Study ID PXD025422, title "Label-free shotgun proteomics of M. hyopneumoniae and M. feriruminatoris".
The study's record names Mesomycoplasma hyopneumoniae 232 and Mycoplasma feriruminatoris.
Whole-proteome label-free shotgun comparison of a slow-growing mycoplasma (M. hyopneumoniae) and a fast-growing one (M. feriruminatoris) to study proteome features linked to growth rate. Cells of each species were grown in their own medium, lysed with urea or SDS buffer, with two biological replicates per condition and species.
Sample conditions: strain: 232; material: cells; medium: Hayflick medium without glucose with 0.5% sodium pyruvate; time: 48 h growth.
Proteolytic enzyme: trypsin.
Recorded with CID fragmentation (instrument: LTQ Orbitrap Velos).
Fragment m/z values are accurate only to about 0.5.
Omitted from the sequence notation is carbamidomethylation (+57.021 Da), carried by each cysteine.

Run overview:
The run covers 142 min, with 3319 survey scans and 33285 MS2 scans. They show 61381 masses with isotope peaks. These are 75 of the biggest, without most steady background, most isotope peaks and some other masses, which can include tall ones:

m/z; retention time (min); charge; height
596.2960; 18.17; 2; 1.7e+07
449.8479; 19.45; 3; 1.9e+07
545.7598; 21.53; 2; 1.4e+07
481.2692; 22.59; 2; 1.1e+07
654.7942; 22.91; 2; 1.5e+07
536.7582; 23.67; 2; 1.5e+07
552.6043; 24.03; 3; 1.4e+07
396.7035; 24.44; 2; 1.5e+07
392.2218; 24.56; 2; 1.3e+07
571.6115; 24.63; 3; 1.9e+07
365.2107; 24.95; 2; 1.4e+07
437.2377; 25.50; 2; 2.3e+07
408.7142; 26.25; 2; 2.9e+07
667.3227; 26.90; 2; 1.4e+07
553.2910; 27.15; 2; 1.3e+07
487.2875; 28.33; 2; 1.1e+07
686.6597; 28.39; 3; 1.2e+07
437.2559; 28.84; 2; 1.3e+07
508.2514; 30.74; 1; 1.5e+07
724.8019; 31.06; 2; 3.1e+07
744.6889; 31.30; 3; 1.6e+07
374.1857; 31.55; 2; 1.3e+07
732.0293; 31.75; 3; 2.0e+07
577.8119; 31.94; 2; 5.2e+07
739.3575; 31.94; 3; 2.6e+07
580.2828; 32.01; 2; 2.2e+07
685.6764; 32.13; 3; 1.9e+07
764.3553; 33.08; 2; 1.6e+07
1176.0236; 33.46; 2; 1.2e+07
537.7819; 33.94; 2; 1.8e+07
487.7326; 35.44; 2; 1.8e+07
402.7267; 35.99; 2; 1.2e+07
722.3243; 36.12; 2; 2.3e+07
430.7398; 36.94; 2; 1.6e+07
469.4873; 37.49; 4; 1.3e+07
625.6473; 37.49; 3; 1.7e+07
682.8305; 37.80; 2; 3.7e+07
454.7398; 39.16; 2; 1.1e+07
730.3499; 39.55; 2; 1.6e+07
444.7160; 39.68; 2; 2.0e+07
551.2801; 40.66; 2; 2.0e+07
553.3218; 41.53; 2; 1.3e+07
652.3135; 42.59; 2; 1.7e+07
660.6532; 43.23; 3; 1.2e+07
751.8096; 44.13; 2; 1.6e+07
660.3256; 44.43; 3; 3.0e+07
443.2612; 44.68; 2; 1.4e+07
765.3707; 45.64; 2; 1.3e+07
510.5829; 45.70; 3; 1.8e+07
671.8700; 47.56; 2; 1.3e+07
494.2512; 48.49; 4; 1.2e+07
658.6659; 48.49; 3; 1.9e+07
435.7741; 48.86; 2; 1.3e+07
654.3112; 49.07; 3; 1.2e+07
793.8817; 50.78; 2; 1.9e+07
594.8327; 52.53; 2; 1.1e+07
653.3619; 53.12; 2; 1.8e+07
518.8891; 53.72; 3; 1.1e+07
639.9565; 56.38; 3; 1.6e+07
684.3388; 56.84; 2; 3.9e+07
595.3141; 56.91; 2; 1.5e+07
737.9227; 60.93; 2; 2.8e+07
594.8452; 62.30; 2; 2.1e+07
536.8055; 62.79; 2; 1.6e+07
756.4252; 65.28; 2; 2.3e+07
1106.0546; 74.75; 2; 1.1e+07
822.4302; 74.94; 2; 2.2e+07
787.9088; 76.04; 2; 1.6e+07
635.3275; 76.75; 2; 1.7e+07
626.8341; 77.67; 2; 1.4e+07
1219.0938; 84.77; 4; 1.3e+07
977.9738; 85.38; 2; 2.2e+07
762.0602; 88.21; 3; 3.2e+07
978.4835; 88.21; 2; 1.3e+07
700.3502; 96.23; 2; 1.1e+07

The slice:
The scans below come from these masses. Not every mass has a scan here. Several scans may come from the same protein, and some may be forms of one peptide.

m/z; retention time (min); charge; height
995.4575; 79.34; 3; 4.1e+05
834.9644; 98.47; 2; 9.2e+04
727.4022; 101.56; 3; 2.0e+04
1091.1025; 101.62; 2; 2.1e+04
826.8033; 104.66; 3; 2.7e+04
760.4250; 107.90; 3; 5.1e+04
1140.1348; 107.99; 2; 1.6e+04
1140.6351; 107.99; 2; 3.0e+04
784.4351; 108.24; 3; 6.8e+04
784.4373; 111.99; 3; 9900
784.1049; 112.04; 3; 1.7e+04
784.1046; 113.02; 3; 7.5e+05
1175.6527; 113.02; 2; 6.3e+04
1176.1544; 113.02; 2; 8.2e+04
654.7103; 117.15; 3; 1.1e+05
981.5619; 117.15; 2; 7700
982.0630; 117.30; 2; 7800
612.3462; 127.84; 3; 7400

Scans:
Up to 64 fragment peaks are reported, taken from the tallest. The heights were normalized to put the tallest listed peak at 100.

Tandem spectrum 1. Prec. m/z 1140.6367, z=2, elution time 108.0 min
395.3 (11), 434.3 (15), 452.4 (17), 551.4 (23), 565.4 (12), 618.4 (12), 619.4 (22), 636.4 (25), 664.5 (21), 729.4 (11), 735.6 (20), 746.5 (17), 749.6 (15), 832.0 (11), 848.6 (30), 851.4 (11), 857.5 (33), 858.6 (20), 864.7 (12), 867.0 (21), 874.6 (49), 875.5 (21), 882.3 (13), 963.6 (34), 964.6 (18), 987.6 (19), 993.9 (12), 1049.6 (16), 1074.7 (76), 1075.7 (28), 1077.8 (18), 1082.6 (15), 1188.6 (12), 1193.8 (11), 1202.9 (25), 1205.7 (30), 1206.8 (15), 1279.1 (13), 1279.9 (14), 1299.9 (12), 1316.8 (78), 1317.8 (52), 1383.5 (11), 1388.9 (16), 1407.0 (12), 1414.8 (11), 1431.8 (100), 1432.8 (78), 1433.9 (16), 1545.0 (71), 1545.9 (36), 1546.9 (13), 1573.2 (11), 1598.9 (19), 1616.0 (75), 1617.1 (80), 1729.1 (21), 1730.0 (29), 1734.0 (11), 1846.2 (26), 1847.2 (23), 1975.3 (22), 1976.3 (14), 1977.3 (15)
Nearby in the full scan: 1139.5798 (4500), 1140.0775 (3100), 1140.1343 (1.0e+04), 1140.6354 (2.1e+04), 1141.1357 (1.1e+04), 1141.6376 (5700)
Putative peptide: VPLLQIALDNQSIQEAIESAK (90%)
Protein: Hexulose-6-phosphate synthase (sgaH, Q600L4, Mesomycoplasma hyopneumoniae) (or a close relative)
Matched peaks:
| m/z | ion |
|---|---|
| 395.3 | a4 |
| 434.3 | y4 |
| 551.4 | b5 |
| 618.4 | y6 |
| 664.5 | b6 |
| 729.4 | y7-H2O |
| 735.6 | b7 |
| 848.6 | b8 |
| 857.5 | y8-H2O |
| 858.6 | y8-H2O+i |
| 963.6 | b9 |
| 964.6 | b9+i |
| 1077.8 | b10 |
| 1205.7 | b11 |
| 1206.8 | b11+i |
| 1317.8 | y12 |
| 1388.9 | b13-NH3 |
| 1414.8 | y13-H2O |
| 1432.8 | y13 |
| 1433.9 | y13+i |
| 1545.9 | y14 |
| 1546.9 | y14+i |
| 1598.9 | y15-H2O |
| 1730.0 | y16 |
| 1734.0 | b16 |

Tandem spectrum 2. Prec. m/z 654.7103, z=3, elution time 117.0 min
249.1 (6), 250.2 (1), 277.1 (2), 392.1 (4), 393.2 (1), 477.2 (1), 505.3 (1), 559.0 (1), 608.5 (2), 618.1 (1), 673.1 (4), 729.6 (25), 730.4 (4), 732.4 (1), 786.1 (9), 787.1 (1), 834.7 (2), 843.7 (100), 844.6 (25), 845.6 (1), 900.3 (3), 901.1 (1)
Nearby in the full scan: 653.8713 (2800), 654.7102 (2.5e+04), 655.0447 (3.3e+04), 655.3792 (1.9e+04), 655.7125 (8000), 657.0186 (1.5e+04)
Putative peptide: YIDIIEVGTILLASEGKK (99%)
Protein: Hexulose-6-phosphate synthase (sgaH, Q600L4, Mesomycoplasma hyopneumoniae)
Matched peaks:
| m/z | ion |
|---|---|
| 249.1 | a2 |
| 277.1 | b2 |
| 392.1 | b3 |
| 393.2 | b3+i |
| 505.3 | b4 |
| 608.5 | y12²⁺ |
| 673.1 | y13²⁺ |
| 729.6 | y14²⁺ |
| 732.4 | y7 |
| 786.1 | y15²⁺ |
| 843.7 | y16²⁺ |

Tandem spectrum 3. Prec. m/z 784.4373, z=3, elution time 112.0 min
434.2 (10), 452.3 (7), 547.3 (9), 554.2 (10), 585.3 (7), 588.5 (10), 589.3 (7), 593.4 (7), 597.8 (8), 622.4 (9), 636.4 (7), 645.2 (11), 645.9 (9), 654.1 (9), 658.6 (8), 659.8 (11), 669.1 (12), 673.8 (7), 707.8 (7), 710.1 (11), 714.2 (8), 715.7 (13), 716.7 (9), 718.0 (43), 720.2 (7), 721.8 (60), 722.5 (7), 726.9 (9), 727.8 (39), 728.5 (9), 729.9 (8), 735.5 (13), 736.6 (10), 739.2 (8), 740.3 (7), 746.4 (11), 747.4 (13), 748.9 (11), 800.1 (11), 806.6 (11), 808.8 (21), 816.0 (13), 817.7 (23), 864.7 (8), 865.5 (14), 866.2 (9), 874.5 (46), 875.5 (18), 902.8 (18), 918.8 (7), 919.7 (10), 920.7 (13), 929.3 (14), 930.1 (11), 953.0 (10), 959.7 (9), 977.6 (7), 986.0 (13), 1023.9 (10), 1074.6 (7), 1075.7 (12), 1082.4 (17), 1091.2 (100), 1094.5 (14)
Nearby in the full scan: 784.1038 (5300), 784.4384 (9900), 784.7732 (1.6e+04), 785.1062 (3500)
Against scan 1, this peptide measures about 71.03 Da heavier. Shared peaks include that scan's y4. Shifted by that mass: scan 1's b5 to 622.4 (b6 here), b6 to 735.5 (b7 here), b7 to 806.6 (b8 here), b8 to 919.7 (b9 here).
Putative peptide: AVPLLQIALDNQSIQEAIESAK (90%)
Protein: Hexulose-6-phosphate synthase (sgaH, Q600L4, Mesomycoplasma hyopneumoniae) (or a close relative)
Matched peaks:
| m/z | ion |
|---|---|
| 434.2 | y4 |
| 547.3 | y5 |
| 593.4 | y11-H2O²⁺ |
| 622.4 | b6 |
| 659.8 | y12²⁺ |
| 735.5 | b7 |
| 739.2 | b14²⁺ |
| 747.4 | y7 |
| 806.6 | b8 |
| 865.5 | y16²⁺ |
| 919.7 | b9 |
| 959.7 | b18²⁺ |
| 986.0 | y18²⁺ |
| 1075.7 | y10 |
| 1091.2 | y20²⁺ |

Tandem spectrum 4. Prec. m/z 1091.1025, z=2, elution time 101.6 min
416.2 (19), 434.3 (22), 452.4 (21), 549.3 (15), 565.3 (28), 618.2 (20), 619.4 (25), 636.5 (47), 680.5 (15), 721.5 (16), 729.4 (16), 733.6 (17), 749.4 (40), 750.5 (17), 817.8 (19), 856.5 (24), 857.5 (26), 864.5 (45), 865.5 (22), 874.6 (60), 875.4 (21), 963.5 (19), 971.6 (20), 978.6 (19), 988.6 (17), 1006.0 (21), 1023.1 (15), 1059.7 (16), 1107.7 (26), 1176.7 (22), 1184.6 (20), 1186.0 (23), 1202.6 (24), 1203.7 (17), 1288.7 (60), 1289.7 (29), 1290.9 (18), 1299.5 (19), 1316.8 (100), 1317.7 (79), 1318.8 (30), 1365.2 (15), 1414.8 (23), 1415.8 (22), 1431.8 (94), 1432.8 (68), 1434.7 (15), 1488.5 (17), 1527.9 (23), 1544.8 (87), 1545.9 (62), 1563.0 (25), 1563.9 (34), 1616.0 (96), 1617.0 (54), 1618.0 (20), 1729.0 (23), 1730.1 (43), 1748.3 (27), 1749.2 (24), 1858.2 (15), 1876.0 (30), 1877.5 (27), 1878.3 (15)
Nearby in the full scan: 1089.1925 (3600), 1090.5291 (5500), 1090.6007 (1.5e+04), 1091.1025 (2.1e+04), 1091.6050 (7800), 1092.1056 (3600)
Against scan 1, the neutral mass is about 99.07 Da lighter. The peaks in common include scan 1's y4, y6, y12, y13, y14 and y16. Shifted by that mass: scan 1's b5 to 452.4 (b4 here), b6 to 565.3 (b5 here), b7 to 636.5 (b6 here), b8 to 749.4 (b7 here), b9 to 864.5 (b8 here).
Putative peptide: PLLQIALDNQSIQEAIESAK (90%)
Protein: Hexulose-6-phosphate synthase (sgaH, Q600L4, Mesomycoplasma hyopneumoniae) (or a close relative)
Matched peaks:
| m/z | ion |
|---|---|
| 434.3 | y4 |
| 452.4 | b4 |
| 565.3 | b5 |
| 618.2 | y6 |
| 619.4 | b6-NH3 |
| 636.5 | b6 |
| 721.5 | a7 |
| 729.4 | y7-H2O |
| 749.4 | b7 |
| 750.5 | b7+i |
| 857.5 | y8-H2O |
| 864.5 | b8 |
| 865.5 | b8+i |
| 971.6 | y9-NH3 |
| 978.6 | b9 |
| 988.6 | y9 |
| 1176.7 | b11-NH3 |
| 1288.7 | b12-H2O |
| 1289.7 | b12-H2O+i |
| 1317.7 | y12 |
| 1318.8 | y12+i |
| 1414.8 | y13-H2O |
| 1415.8 | y13-H2O+i |
| 1432.8 | y13 |
| 1434.7 | b13 |
| 1527.9 | y14-H2O |
| 1545.9 | y14 |
| 1563.9 | b14 |
| 1730.1 | y16 |
| 1858.2 | y17 |

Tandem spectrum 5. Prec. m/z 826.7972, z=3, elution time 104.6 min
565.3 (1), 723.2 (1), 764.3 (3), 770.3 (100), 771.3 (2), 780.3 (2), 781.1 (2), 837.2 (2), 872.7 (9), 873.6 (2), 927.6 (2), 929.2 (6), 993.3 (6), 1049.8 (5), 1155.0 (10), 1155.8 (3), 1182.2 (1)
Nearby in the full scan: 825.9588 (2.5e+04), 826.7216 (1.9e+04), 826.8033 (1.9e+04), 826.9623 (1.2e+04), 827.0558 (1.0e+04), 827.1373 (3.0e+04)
Putative peptide: AVPLLQIALDNQSIQQAIESAKK (90%)
Protein: Hexulose-6-phosphate synthase (sgaH, Q600L4, Mesomycoplasma hyopneumoniae)
Matched peaks:
| m/z | ion |
|---|---|
| 770.3 | y21³⁺ |
| 837.2 | y15²⁺ |
| 872.7 | y16²⁺ |
| 929.2 | y17²⁺ |
| 993.3 | y18²⁺ |
| 1049.8 | y19²⁺ |
| 1155.0 | y21²⁺ |

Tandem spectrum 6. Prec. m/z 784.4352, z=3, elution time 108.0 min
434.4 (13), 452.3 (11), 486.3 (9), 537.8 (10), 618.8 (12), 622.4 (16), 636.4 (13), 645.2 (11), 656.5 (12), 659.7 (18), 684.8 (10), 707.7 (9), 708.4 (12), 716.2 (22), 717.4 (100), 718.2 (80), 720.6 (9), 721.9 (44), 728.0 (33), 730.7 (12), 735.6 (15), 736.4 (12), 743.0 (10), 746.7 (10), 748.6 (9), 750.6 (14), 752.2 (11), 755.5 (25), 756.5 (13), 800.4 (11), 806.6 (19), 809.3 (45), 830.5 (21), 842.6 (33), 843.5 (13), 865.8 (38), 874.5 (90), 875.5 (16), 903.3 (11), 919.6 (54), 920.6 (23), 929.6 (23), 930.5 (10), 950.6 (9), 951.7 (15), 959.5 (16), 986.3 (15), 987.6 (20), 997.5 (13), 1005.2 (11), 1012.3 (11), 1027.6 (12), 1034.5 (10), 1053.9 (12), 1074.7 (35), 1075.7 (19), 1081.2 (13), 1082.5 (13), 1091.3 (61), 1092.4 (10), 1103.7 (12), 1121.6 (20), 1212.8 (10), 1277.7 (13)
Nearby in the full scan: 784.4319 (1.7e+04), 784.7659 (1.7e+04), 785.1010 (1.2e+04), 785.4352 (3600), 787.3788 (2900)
The same precursor as scan 3, but 4 min earlier. Shared peaks include that scan's b7, b8, b9, b18²⁺, y4, y16²⁺, y18²⁺ and y20²⁺.
Putative peptide: AVPLLQIALDNQSIQEAIESAK (98%)
Protein: Hexulose-6-phosphate synthase (sgaH, Q600L4, Mesomycoplasma hyopneumoniae) (or a close relative)
Matched peaks:
| m/z | ion |
|---|---|
| 434.4 | y4 |
| 622.4 | b6 |
| 735.6 | b7 |
| 806.6 | b8 |
| 809.3 | y15²⁺ |
| 865.8 | y16²⁺ |
| 875.5 | y8 |
| 919.6 | b9 |
| 920.6 | b9+i |
| 929.6 | y17²⁺ |
| 950.6 | b18-H2O²⁺ |
| 959.5 | b18²⁺ |
| 986.3 | y18²⁺ |
| 1091.3 | y20²⁺ |

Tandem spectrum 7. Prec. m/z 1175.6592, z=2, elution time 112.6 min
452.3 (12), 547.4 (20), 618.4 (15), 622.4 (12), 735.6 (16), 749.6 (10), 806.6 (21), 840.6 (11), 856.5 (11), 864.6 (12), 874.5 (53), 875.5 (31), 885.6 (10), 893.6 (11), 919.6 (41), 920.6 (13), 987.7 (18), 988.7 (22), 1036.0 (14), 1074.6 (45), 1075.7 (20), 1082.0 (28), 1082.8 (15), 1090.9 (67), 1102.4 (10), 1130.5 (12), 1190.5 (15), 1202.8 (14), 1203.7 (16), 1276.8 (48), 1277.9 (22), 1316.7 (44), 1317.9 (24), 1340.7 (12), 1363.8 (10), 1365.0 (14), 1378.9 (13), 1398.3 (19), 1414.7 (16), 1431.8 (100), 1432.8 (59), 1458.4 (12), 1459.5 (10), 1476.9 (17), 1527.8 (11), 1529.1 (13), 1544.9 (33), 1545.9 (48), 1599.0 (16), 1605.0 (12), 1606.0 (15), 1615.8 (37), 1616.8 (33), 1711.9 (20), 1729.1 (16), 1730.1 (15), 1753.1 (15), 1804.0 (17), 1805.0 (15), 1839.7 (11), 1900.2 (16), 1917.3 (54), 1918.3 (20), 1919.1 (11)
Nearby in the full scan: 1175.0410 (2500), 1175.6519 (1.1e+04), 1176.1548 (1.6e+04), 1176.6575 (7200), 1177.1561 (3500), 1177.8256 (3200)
Putative peptide: AVPLLQIALDNQSIQQAIESAK (90%)
Protein: Hexulose-6-phosphate synthase (sgaH, Q600L4, Mesomycoplasma hyopneumoniae)
Matched peaks:
| m/z | ion |
|---|---|
| 547.4 | y5 |
| 618.4 | y6 |
| 622.4 | b6 |
| 735.6 | b7 |
| 806.6 | b8 |
| 856.5 | y8-H2O |
| 874.5 | y8 |
| 875.5 | y8+i |
| 919.6 | b9 |
| 920.6 | b9+i |
| 987.7 | y9 |
| 1074.6 | y10 |
| 1075.7 | y10+i |
| 1090.9 | y20²⁺ |
| 1202.8 | y11 |
| 1276.8 | b12 |
| 1277.9 | b12+i |
| 1316.7 | y12 |
| 1363.8 | b13 |
| 1414.7 | y13-NH3 |
| 1431.8 | y13 |
| 1432.8 | y13+i |
| 1476.9 | b14 |
| 1527.8 | y14-NH3 |
| 1544.9 | y14 |
| 1605.0 | b15 |
| 1615.8 | y15 |
| 1616.8 | y15+i |
| 1711.9 | y16-NH3 |
| 1729.1 | y16 |
| 1730.1 | y16+i |
| 1804.0 | b17 |
| 1805.0 | b17+i |
| 1900.2 | b18-NH3 |
| 1917.3 | b18 |
| 1918.3 | b18+i |

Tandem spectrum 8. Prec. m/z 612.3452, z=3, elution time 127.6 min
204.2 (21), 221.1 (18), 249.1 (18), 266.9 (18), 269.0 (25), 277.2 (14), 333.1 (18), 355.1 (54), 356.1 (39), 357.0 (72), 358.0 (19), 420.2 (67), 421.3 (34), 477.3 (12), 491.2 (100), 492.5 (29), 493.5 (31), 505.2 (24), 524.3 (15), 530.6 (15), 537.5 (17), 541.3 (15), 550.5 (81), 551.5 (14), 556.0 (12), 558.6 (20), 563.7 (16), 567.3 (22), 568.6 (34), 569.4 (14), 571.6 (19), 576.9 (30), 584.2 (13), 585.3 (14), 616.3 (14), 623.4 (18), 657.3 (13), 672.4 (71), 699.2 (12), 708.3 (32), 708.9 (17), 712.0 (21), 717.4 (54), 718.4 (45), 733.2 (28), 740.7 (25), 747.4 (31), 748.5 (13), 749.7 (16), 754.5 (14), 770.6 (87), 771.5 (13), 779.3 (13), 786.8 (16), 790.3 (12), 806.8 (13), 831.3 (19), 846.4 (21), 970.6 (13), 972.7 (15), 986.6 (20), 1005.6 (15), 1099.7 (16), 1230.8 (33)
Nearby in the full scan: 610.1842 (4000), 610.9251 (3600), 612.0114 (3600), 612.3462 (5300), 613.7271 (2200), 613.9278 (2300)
Putative peptide: YIDIIEVGTILLASEGK with an M+1 precursor (99%)
Protein: Hexulose-6-phosphate synthase (sgaH, Q600L4, Mesomycoplasma hyopneumoniae)
Matched peaks:
| m/z | ion |
|---|---|
| 204.2 | y2 |
| 249.1 | a2 |
| 277.2 | b2 |
| 333.1 | y3 |
| 420.2 | y4 |
| 477.3 | a4 |
| 491.2 | y5 |
| 505.2 | b4 |
| 550.5 | b10-H2O²⁺ |
| 672.4 | b12²⁺ |
| 708.3 | b13²⁺ |
| 717.4 | y7 |
| 747.4 | b6 |
| 748.5 | b6+i |
| 779.3 | y15²⁺ |
| 846.4 | b7 |
| 970.6 | y10-H2O |
| 1230.8 | b11 |

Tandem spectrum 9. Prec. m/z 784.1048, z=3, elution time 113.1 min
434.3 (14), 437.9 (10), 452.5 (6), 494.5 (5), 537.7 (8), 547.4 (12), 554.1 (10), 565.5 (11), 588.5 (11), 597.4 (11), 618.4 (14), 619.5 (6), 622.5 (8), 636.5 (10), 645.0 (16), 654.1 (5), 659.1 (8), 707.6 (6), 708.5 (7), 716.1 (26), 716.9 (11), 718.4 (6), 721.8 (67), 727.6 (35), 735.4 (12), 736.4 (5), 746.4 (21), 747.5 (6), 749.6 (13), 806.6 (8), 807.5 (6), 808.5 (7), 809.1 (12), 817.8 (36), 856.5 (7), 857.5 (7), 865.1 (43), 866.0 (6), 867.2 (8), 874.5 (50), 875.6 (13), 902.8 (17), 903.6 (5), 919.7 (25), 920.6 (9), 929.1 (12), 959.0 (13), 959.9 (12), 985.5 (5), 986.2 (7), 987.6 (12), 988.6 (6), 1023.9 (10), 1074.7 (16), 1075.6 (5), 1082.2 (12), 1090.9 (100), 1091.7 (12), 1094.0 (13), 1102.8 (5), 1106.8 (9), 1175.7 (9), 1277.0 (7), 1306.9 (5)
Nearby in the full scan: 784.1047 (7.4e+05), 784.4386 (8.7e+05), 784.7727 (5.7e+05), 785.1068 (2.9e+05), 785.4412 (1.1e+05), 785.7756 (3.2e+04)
Same neutral mass as scan 7, in a different charge state and at about the same time. Shared peaks include that scan's b8, b9, y5, y6, y8, y9, y10 and y20²⁺.
Putative peptide: AVPLLQIALDNQSIQQAIESAK (99%)
Protein: Hexulose-6-phosphate synthase (sgaH, Q600L4, Mesomycoplasma hyopneumoniae)
Matched peaks:
| m/z | ion |
|---|---|
| 434.3 | y4 |
| 437.9 | y8²⁺ |
| 547.4 | y5 |
| 618.4 | y6 |
| 619.5 | y6+i |
| 622.5 | b6 |
| 659.1 | y12²⁺ |
| 718.4 | b7-NH3 |
| 735.4 | b7 |
| 736.4 | b7+i |
| 746.4 | y7 |
| 747.5 | y7+i |
| 806.6 | b8 |
| 808.5 | y15²⁺ |
| 857.5 | y8-NH3 |
| 865.1 | y16²⁺ |
| 867.2 | b16²⁺ |
| 874.5 | y8 |
| 875.6 | y8+i |
| 902.8 | b17²⁺ |
| 919.7 | b9 |
| 920.6 | b9+i |
| 929.1 | y17²⁺ |
| 959.0 | b18²⁺ |
| 985.5 | y18²⁺ |
| 987.6 | y9 |
| 988.6 | y9+i |
| 1023.9 | b19²⁺ |
| 1074.7 | y10 |
| 1075.6 | y10+i |
| 1090.9 | y20²⁺ |
| 1102.8 | b21²⁺ |

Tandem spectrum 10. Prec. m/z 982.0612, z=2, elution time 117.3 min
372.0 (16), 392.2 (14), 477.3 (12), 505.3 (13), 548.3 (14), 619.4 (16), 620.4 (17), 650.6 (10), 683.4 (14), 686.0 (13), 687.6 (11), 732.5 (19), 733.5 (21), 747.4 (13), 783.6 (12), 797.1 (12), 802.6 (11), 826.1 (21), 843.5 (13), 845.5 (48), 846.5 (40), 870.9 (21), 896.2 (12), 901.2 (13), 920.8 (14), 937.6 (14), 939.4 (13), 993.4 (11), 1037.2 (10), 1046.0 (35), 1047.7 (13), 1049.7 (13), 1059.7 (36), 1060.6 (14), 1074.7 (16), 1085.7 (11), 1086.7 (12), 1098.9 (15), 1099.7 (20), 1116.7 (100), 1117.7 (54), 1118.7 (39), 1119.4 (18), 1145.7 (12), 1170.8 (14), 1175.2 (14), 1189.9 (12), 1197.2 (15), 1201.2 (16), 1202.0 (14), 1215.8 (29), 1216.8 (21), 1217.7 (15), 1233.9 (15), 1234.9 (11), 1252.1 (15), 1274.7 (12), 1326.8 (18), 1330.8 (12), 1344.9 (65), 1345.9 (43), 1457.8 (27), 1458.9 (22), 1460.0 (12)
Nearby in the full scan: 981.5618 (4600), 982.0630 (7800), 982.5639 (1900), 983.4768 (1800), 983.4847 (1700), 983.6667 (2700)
Putative peptide: YIDIIEVGTILLASEGKK with an M+1 precursor (99%)
Protein: Hexulose-6-phosphate synthase (sgaH, Q600L4, Mesomycoplasma hyopneumoniae)
Matched peaks:
| m/z | ion |
|---|---|
| 392.2 | b3 |
| 477.3 | a4 |
| 505.3 | b4 |
| 548.3 | y5 |
| 619.4 | y6 |
| 732.5 | y7 |
| 747.4 | b6 |
| 843.5 | y16²⁺ |
| 845.5 | y8 |
| 1059.7 | y10 |
| 1060.6 | y10+i |
| 1099.7 | y11-NH3 or b10-H2O |
| 1116.7 | y11 |
| 1215.8 | y12 |
| 1216.8 | y12+i |
| 1344.9 | y13 |
| 1345.9 | y13+i |
| 1457.8 | y14 |
| 1458.9 | y14+i |

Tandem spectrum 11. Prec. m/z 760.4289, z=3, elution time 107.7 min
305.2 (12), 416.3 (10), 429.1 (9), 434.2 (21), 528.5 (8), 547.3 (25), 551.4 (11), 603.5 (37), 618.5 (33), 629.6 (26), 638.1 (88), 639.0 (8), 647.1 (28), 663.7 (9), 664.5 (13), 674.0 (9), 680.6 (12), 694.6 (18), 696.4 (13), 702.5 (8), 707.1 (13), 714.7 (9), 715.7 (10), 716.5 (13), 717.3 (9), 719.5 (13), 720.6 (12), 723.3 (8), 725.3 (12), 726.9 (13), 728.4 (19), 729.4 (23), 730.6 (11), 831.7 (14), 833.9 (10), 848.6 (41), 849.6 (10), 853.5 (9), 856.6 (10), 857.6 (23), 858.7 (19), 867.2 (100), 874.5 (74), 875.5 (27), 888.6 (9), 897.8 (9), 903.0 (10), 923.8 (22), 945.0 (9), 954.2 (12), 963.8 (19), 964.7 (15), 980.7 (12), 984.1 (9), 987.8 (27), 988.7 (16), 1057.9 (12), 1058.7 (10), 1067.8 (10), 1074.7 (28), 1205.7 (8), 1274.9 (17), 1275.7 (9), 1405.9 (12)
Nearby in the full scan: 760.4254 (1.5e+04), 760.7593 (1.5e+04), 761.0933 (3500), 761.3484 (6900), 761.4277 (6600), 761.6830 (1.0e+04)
Against scan 9, this peptide measures about 71.03 Da lighter. The peaks in common include that scan's y4, y5, y6, y8 and y10. Moved by the same mass, divided by the ion's charge: scan 9's b6 to 551.4 (b5 here), b7 to 664.5 (b6 here), b9 to 848.6 (b8 here), b17²⁺ to 867.2 (b16²⁺ here), b18²⁺ to 923.8 (b17²⁺ here).
Putative peptide: VPLLQIALDNQSIQQAIESAK (99%)
Protein: Hexulose-6-phosphate synthase (sgaH, Q600L4, Mesomycoplasma hyopneumoniae)
Matched peaks:
| m/z | ion |
|---|---|
| 305.2 | y3 |
| 416.3 | y4-H2O |
| 434.2 | y4 |
| 547.3 | y5 |
| 551.4 | b5 |
| 603.5 | b11²⁺ |
| 618.5 | y6 |
| 638.1 | b12-H2O²⁺ |
| 647.1 | b12²⁺ |
| 664.5 | b6 |
| 694.6 | b13-H2O²⁺ |
| 716.5 | y13²⁺ |
| 728.4 | y7-H2O |
| 729.4 | y7-NH3 |
| 730.6 | y7-NH3+i |
| 831.7 | b15²⁺ or b8-NH3 |
| 848.6 | b8 |
| 849.6 | b8+i |
| 867.2 | b16²⁺ |
| 874.5 | y8 |
| 875.5 | y8+i |
| 923.8 | b17²⁺ |
| 963.8 | b9 |
| 964.7 | b9+i |
| 1074.7 | y10 |
| 1205.7 | b11 |
| 1405.9 | b13 |

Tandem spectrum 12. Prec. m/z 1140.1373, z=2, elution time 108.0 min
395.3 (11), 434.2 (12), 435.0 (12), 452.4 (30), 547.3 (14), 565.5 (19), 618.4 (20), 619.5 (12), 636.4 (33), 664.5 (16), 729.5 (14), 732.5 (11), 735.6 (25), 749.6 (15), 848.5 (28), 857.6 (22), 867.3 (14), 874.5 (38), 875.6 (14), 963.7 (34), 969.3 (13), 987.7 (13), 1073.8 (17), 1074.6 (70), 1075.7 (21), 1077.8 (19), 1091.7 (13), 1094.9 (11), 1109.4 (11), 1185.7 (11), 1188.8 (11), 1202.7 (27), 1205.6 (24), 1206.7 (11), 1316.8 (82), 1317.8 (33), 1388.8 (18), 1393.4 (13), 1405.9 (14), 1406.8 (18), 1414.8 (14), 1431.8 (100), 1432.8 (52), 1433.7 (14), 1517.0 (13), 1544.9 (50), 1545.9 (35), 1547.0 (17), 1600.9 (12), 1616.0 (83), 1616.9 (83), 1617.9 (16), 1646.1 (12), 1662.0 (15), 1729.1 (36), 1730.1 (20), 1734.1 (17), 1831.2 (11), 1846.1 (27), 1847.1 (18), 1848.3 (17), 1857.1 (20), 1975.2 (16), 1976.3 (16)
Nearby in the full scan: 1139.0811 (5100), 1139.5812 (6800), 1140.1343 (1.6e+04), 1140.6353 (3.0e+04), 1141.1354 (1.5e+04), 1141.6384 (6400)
Same neutral mass as scan 11, at another charge and at about the same time. Shared peaks include scan 11's b8, b9, b13, y4, y5, y6, y8 and y10.
Putative peptide: VPLLQIALDNQSIQQAIESAK (99%)
Protein: Hexulose-6-phosphate synthase (sgaH, Q600L4, Mesomycoplasma hyopneumoniae)
Matched peaks:
| m/z | ion |
|---|---|
| 395.3 | a4 |
| 434.2 | y4 |
| 547.3 | y5 |
| 618.4 | y6 |
| 636.4 | a6 |
| 664.5 | b6 |
| 729.5 | y7-NH3 |
| 735.6 | b7 |
| 848.5 | b8 |
| 857.6 | y8-NH3 |
| 874.5 | y8 |
| 875.6 | y8+i |
| 963.7 | b9 |
| 987.7 | y9 |
| 1074.6 | y10 |
| 1075.7 | y10+i |
| 1077.8 | b10 |
| 1185.7 | y11-NH3 |
| 1188.8 | b11-NH3 |
| 1202.7 | y11 |
| 1316.8 | y12 |
| 1317.8 | y12+i |
| 1388.8 | b13-NH3 |
| 1405.9 | b13 |
| 1414.8 | y13-NH3 |
| 1431.8 | y13 |
| 1432.8 | y13+i |
| 1517.0 | b14-NH3 |
| 1544.9 | y14 |
| 1545.9 | y14+i |
| 1616.0 | y15 |
| 1616.9 | y15+i |
| 1662.0 | b15 |
| 1729.1 | y16 |
| 1730.1 | y16+i |
| 1846.1 | b17 |
| 1847.1 | b17+i |
| 1857.1 | y17 |
| 1975.2 | b18 |
| 1976.3 | b18+i |

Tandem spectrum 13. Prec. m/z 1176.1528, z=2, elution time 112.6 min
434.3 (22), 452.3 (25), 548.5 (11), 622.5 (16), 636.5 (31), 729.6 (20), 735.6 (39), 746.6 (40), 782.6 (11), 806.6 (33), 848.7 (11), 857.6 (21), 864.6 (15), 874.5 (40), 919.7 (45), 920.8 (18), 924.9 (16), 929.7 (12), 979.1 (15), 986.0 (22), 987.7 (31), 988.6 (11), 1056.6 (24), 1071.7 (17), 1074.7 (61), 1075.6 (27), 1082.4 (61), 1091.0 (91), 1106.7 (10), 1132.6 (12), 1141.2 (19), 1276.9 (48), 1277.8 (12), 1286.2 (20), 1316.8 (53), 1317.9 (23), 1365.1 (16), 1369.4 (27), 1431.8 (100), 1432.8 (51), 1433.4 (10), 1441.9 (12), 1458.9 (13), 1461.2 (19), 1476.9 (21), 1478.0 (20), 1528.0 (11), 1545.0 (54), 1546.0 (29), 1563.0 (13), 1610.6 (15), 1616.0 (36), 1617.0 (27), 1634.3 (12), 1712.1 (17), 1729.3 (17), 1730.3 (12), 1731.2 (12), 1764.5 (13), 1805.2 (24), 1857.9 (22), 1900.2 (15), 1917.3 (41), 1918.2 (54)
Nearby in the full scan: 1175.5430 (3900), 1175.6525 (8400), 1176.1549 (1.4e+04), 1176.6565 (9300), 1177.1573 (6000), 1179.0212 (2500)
Putative peptide: AVPLLQIALDNQSIQQAIESAK with an M+1 precursor (90%)
Protein: Hexulose-6-phosphate synthase (sgaH, Q600L4, Mesomycoplasma hyopneumoniae)
Matched peaks:
| m/z | ion |
|---|---|
| 434.3 | y4 |
| 622.5 | b6 |
| 729.6 | y7-NH3 |
| 735.6 | b7 |
| 746.6 | y7 |
| 806.6 | b8 |
| 857.6 | y8-NH3 |
| 874.5 | y8 |
| 919.7 | b9 |
| 920.8 | b9+i |
| 987.7 | y9 |
| 988.6 | y9+i |
| 1074.7 | y10 |
| 1075.6 | y10+i |
| 1091.0 | y20²⁺ |
| 1276.9 | b12 |
| 1277.8 | b12+i |
| 1316.8 | y12 |
| 1317.9 | y12+i |
| 1431.8 | y13 |
| 1432.8 | y13+i |
| 1476.9 | b14 |
| 1478.0 | b14+i |
| 1545.0 | y14 |
| 1546.0 | y14+i |
| 1616.0 | y15 |
| 1617.0 | y15+i |
| 1900.2 | b18-NH3 |
| 1917.3 | b18 |
| 1918.2 | b18+i |

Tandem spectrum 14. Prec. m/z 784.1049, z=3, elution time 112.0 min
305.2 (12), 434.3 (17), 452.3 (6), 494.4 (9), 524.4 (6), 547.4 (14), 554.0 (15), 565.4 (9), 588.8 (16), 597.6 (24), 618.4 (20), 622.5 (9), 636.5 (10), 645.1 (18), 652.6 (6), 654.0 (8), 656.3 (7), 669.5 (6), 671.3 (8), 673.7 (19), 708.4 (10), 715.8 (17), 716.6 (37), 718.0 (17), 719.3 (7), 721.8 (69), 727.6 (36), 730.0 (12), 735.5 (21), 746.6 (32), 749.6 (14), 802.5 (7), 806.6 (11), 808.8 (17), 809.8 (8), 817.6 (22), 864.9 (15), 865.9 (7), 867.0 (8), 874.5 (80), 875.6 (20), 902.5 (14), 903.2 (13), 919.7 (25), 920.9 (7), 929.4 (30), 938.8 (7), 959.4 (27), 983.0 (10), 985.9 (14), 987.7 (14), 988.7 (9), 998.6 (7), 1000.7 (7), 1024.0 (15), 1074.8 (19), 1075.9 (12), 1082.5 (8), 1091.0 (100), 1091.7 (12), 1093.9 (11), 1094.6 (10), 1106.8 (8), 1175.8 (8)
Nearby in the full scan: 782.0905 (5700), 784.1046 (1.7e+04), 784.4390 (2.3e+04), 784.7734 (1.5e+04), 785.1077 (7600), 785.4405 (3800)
The same precursor as scan 9. Shared peaks include scan 9's y8, y9, y10, y15²⁺, y16²⁺, y17²⁺, y18²⁺ and y20²⁺.
Putative peptide: AVPLLQIALDNQSIQQAIESAK (99%)
Protein: Hexulose-6-phosphate synthase (sgaH, Q600L4, Mesomycoplasma hyopneumoniae)
Matched peaks:
| m/z | ion |
|---|---|
| 305.2 | y3 |
| 434.3 | y4 |
| 494.4 | b5 |
| 547.4 | y5 |
| 618.4 | y6 |
| 622.5 | b6 |
| 673.7 | b13-H2O²⁺ |
| 716.6 | y13²⁺ |
| 730.0 | b14-H2O²⁺ |
| 735.5 | b7 |
| 746.6 | y7 |
| 806.6 | b8 |
| 808.8 | y15²⁺ |
| 864.9 | y16²⁺ |
| 867.0 | b16²⁺ |
| 874.5 | y8 |
| 875.6 | y8+i |
| 902.5 | b17²⁺ or b9-NH3 |
| 919.7 | b9 |
| 920.9 | b9+i |
| 929.4 | y17²⁺ |
| 959.4 | b18²⁺ |
| 985.9 | y18²⁺ |
| 987.7 | y9 |
| 988.7 | y9+i |
| 1074.8 | y10 |
| 1075.9 | y10+i |
| 1091.0 | y20²⁺ |
| 1093.9 | b21-H2O²⁺ |

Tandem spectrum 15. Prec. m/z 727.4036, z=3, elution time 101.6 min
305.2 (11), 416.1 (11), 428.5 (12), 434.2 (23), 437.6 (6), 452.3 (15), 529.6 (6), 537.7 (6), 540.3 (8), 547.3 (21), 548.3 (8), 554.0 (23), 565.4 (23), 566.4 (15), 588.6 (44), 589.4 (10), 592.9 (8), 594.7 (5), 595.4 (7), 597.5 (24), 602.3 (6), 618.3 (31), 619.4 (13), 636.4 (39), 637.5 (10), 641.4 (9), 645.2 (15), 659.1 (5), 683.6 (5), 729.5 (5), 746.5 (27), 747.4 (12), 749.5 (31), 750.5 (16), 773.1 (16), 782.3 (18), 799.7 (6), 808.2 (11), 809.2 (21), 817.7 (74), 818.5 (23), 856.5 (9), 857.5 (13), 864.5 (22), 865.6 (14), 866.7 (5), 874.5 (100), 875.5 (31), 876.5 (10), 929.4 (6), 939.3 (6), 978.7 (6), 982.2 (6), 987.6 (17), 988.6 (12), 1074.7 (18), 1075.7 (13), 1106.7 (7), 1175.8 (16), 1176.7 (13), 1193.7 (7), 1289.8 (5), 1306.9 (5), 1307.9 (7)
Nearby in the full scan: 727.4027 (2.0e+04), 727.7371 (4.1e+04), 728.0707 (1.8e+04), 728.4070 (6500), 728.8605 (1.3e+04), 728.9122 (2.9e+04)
Relative to scan 12, this peptide measures about 99.07 Da lighter. The peaks in common include scan 12's y4, y5, y6, y8, y9 and y10. Shifted by that mass: that scan's b6 to 565.4 (b5 here), b7 to 636.4 (b6 here), b8 to 749.5 (b7 here), b9 to 864.5 (b8 here), b10 to 978.7 (b9 here).
Putative peptide: PLLQIALDNQSIQQAIESAK (98%)
Protein: Hexulose-6-phosphate synthase (sgaH, Q600L4, Mesomycoplasma hyopneumoniae)
Matched peaks:
| m/z | ion |
|---|---|
| 305.2 | y3 |
| 416.1 | y4-H2O |
| 434.2 | y4 |
| 452.3 | b4 |
| 537.7 | y10²⁺ |
| 547.3 | y5 |
| 554.0 | b10²⁺ |
| 565.4 | b5 |
| 588.6 | b11-H2O²⁺ |
| 592.9 | y11-H2O²⁺ |
| 597.5 | b11²⁺ |
| 602.3 | y11²⁺ |
| 618.3 | y6 |
| 636.4 | b6 |
| 637.5 | b6+i |
| 659.1 | y12²⁺ |
| 729.5 | y7-NH3 |
| 746.5 | y7 |
| 747.4 | y7+i |
| 749.5 | b7 |
| 750.5 | b7+i |
| 773.1 | y14²⁺ or b14-H2O²⁺ |
| 782.3 | b14²⁺ |
| 817.7 | b15²⁺ |
| 857.5 | y8-NH3 |
| 864.5 | b8 |
| 865.6 | b8+i |
| 874.5 | y8 |
| 875.5 | y8+i |
| 978.7 | b9 |
| 982.2 | b18²⁺ |
| 987.6 | y9 |
| 988.6 | y9+i |
| 1074.7 | y10 |
| 1075.7 | y10+i |
| 1106.7 | b10 |
| 1193.7 | b11 |
| 1306.9 | b12 |

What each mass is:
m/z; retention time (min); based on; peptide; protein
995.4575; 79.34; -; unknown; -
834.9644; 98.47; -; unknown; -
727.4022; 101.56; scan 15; PLLQIALDNQSIQQAIESAK; sgaH
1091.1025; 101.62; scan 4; PLLQIALDNQSIQEAIESAK; sgaH (or a close relative)
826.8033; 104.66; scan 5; AVPLLQIALDNQSIQQAIESAKK; sgaH
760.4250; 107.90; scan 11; VPLLQIALDNQSIQQAIESAK; sgaH
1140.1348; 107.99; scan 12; VPLLQIALDNQSIQQAIESAK; sgaH
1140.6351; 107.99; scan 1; VPLLQIALDNQSIQEAIESAK; sgaH (or a close relative)
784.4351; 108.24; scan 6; AVPLLQIALDNQSIQEAIESAK; sgaH (or a close relative)
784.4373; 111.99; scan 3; AVPLLQIALDNQSIQEAIESAK; sgaH (or a close relative)
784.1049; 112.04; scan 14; AVPLLQIALDNQSIQQAIESAK; sgaH
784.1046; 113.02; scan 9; AVPLLQIALDNQSIQQAIESAK; sgaH
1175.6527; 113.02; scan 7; AVPLLQIALDNQSIQQAIESAK; sgaH
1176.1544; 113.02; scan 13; AVPLLQIALDNQSIQQAIESAK with an M+1 precursor; sgaH
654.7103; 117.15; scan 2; YIDIIEVGTILLASEGKK; sgaH
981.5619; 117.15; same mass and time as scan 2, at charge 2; YIDIIEVGTILLASEGKK; sgaH
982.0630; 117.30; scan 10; YIDIIEVGTILLASEGKK with an M+1 precursor; sgaH
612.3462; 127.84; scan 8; YIDIIEVGTILLASEGK with an M+1 precursor; sgaH

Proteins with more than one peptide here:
- Scans 1, 2, 3, 4, 5, 6, 7, 8, 9, 10, 11, 12, 13, 14 and 15: 9 peptides of Hexulose-6-phosphate synthase (sgaH, Q600L4, Mesomycoplasma hyopneumoniae). These scans cover residues 2-24 and 28-45 of its 222 residues. 3 of the peptides could also come from a close relative.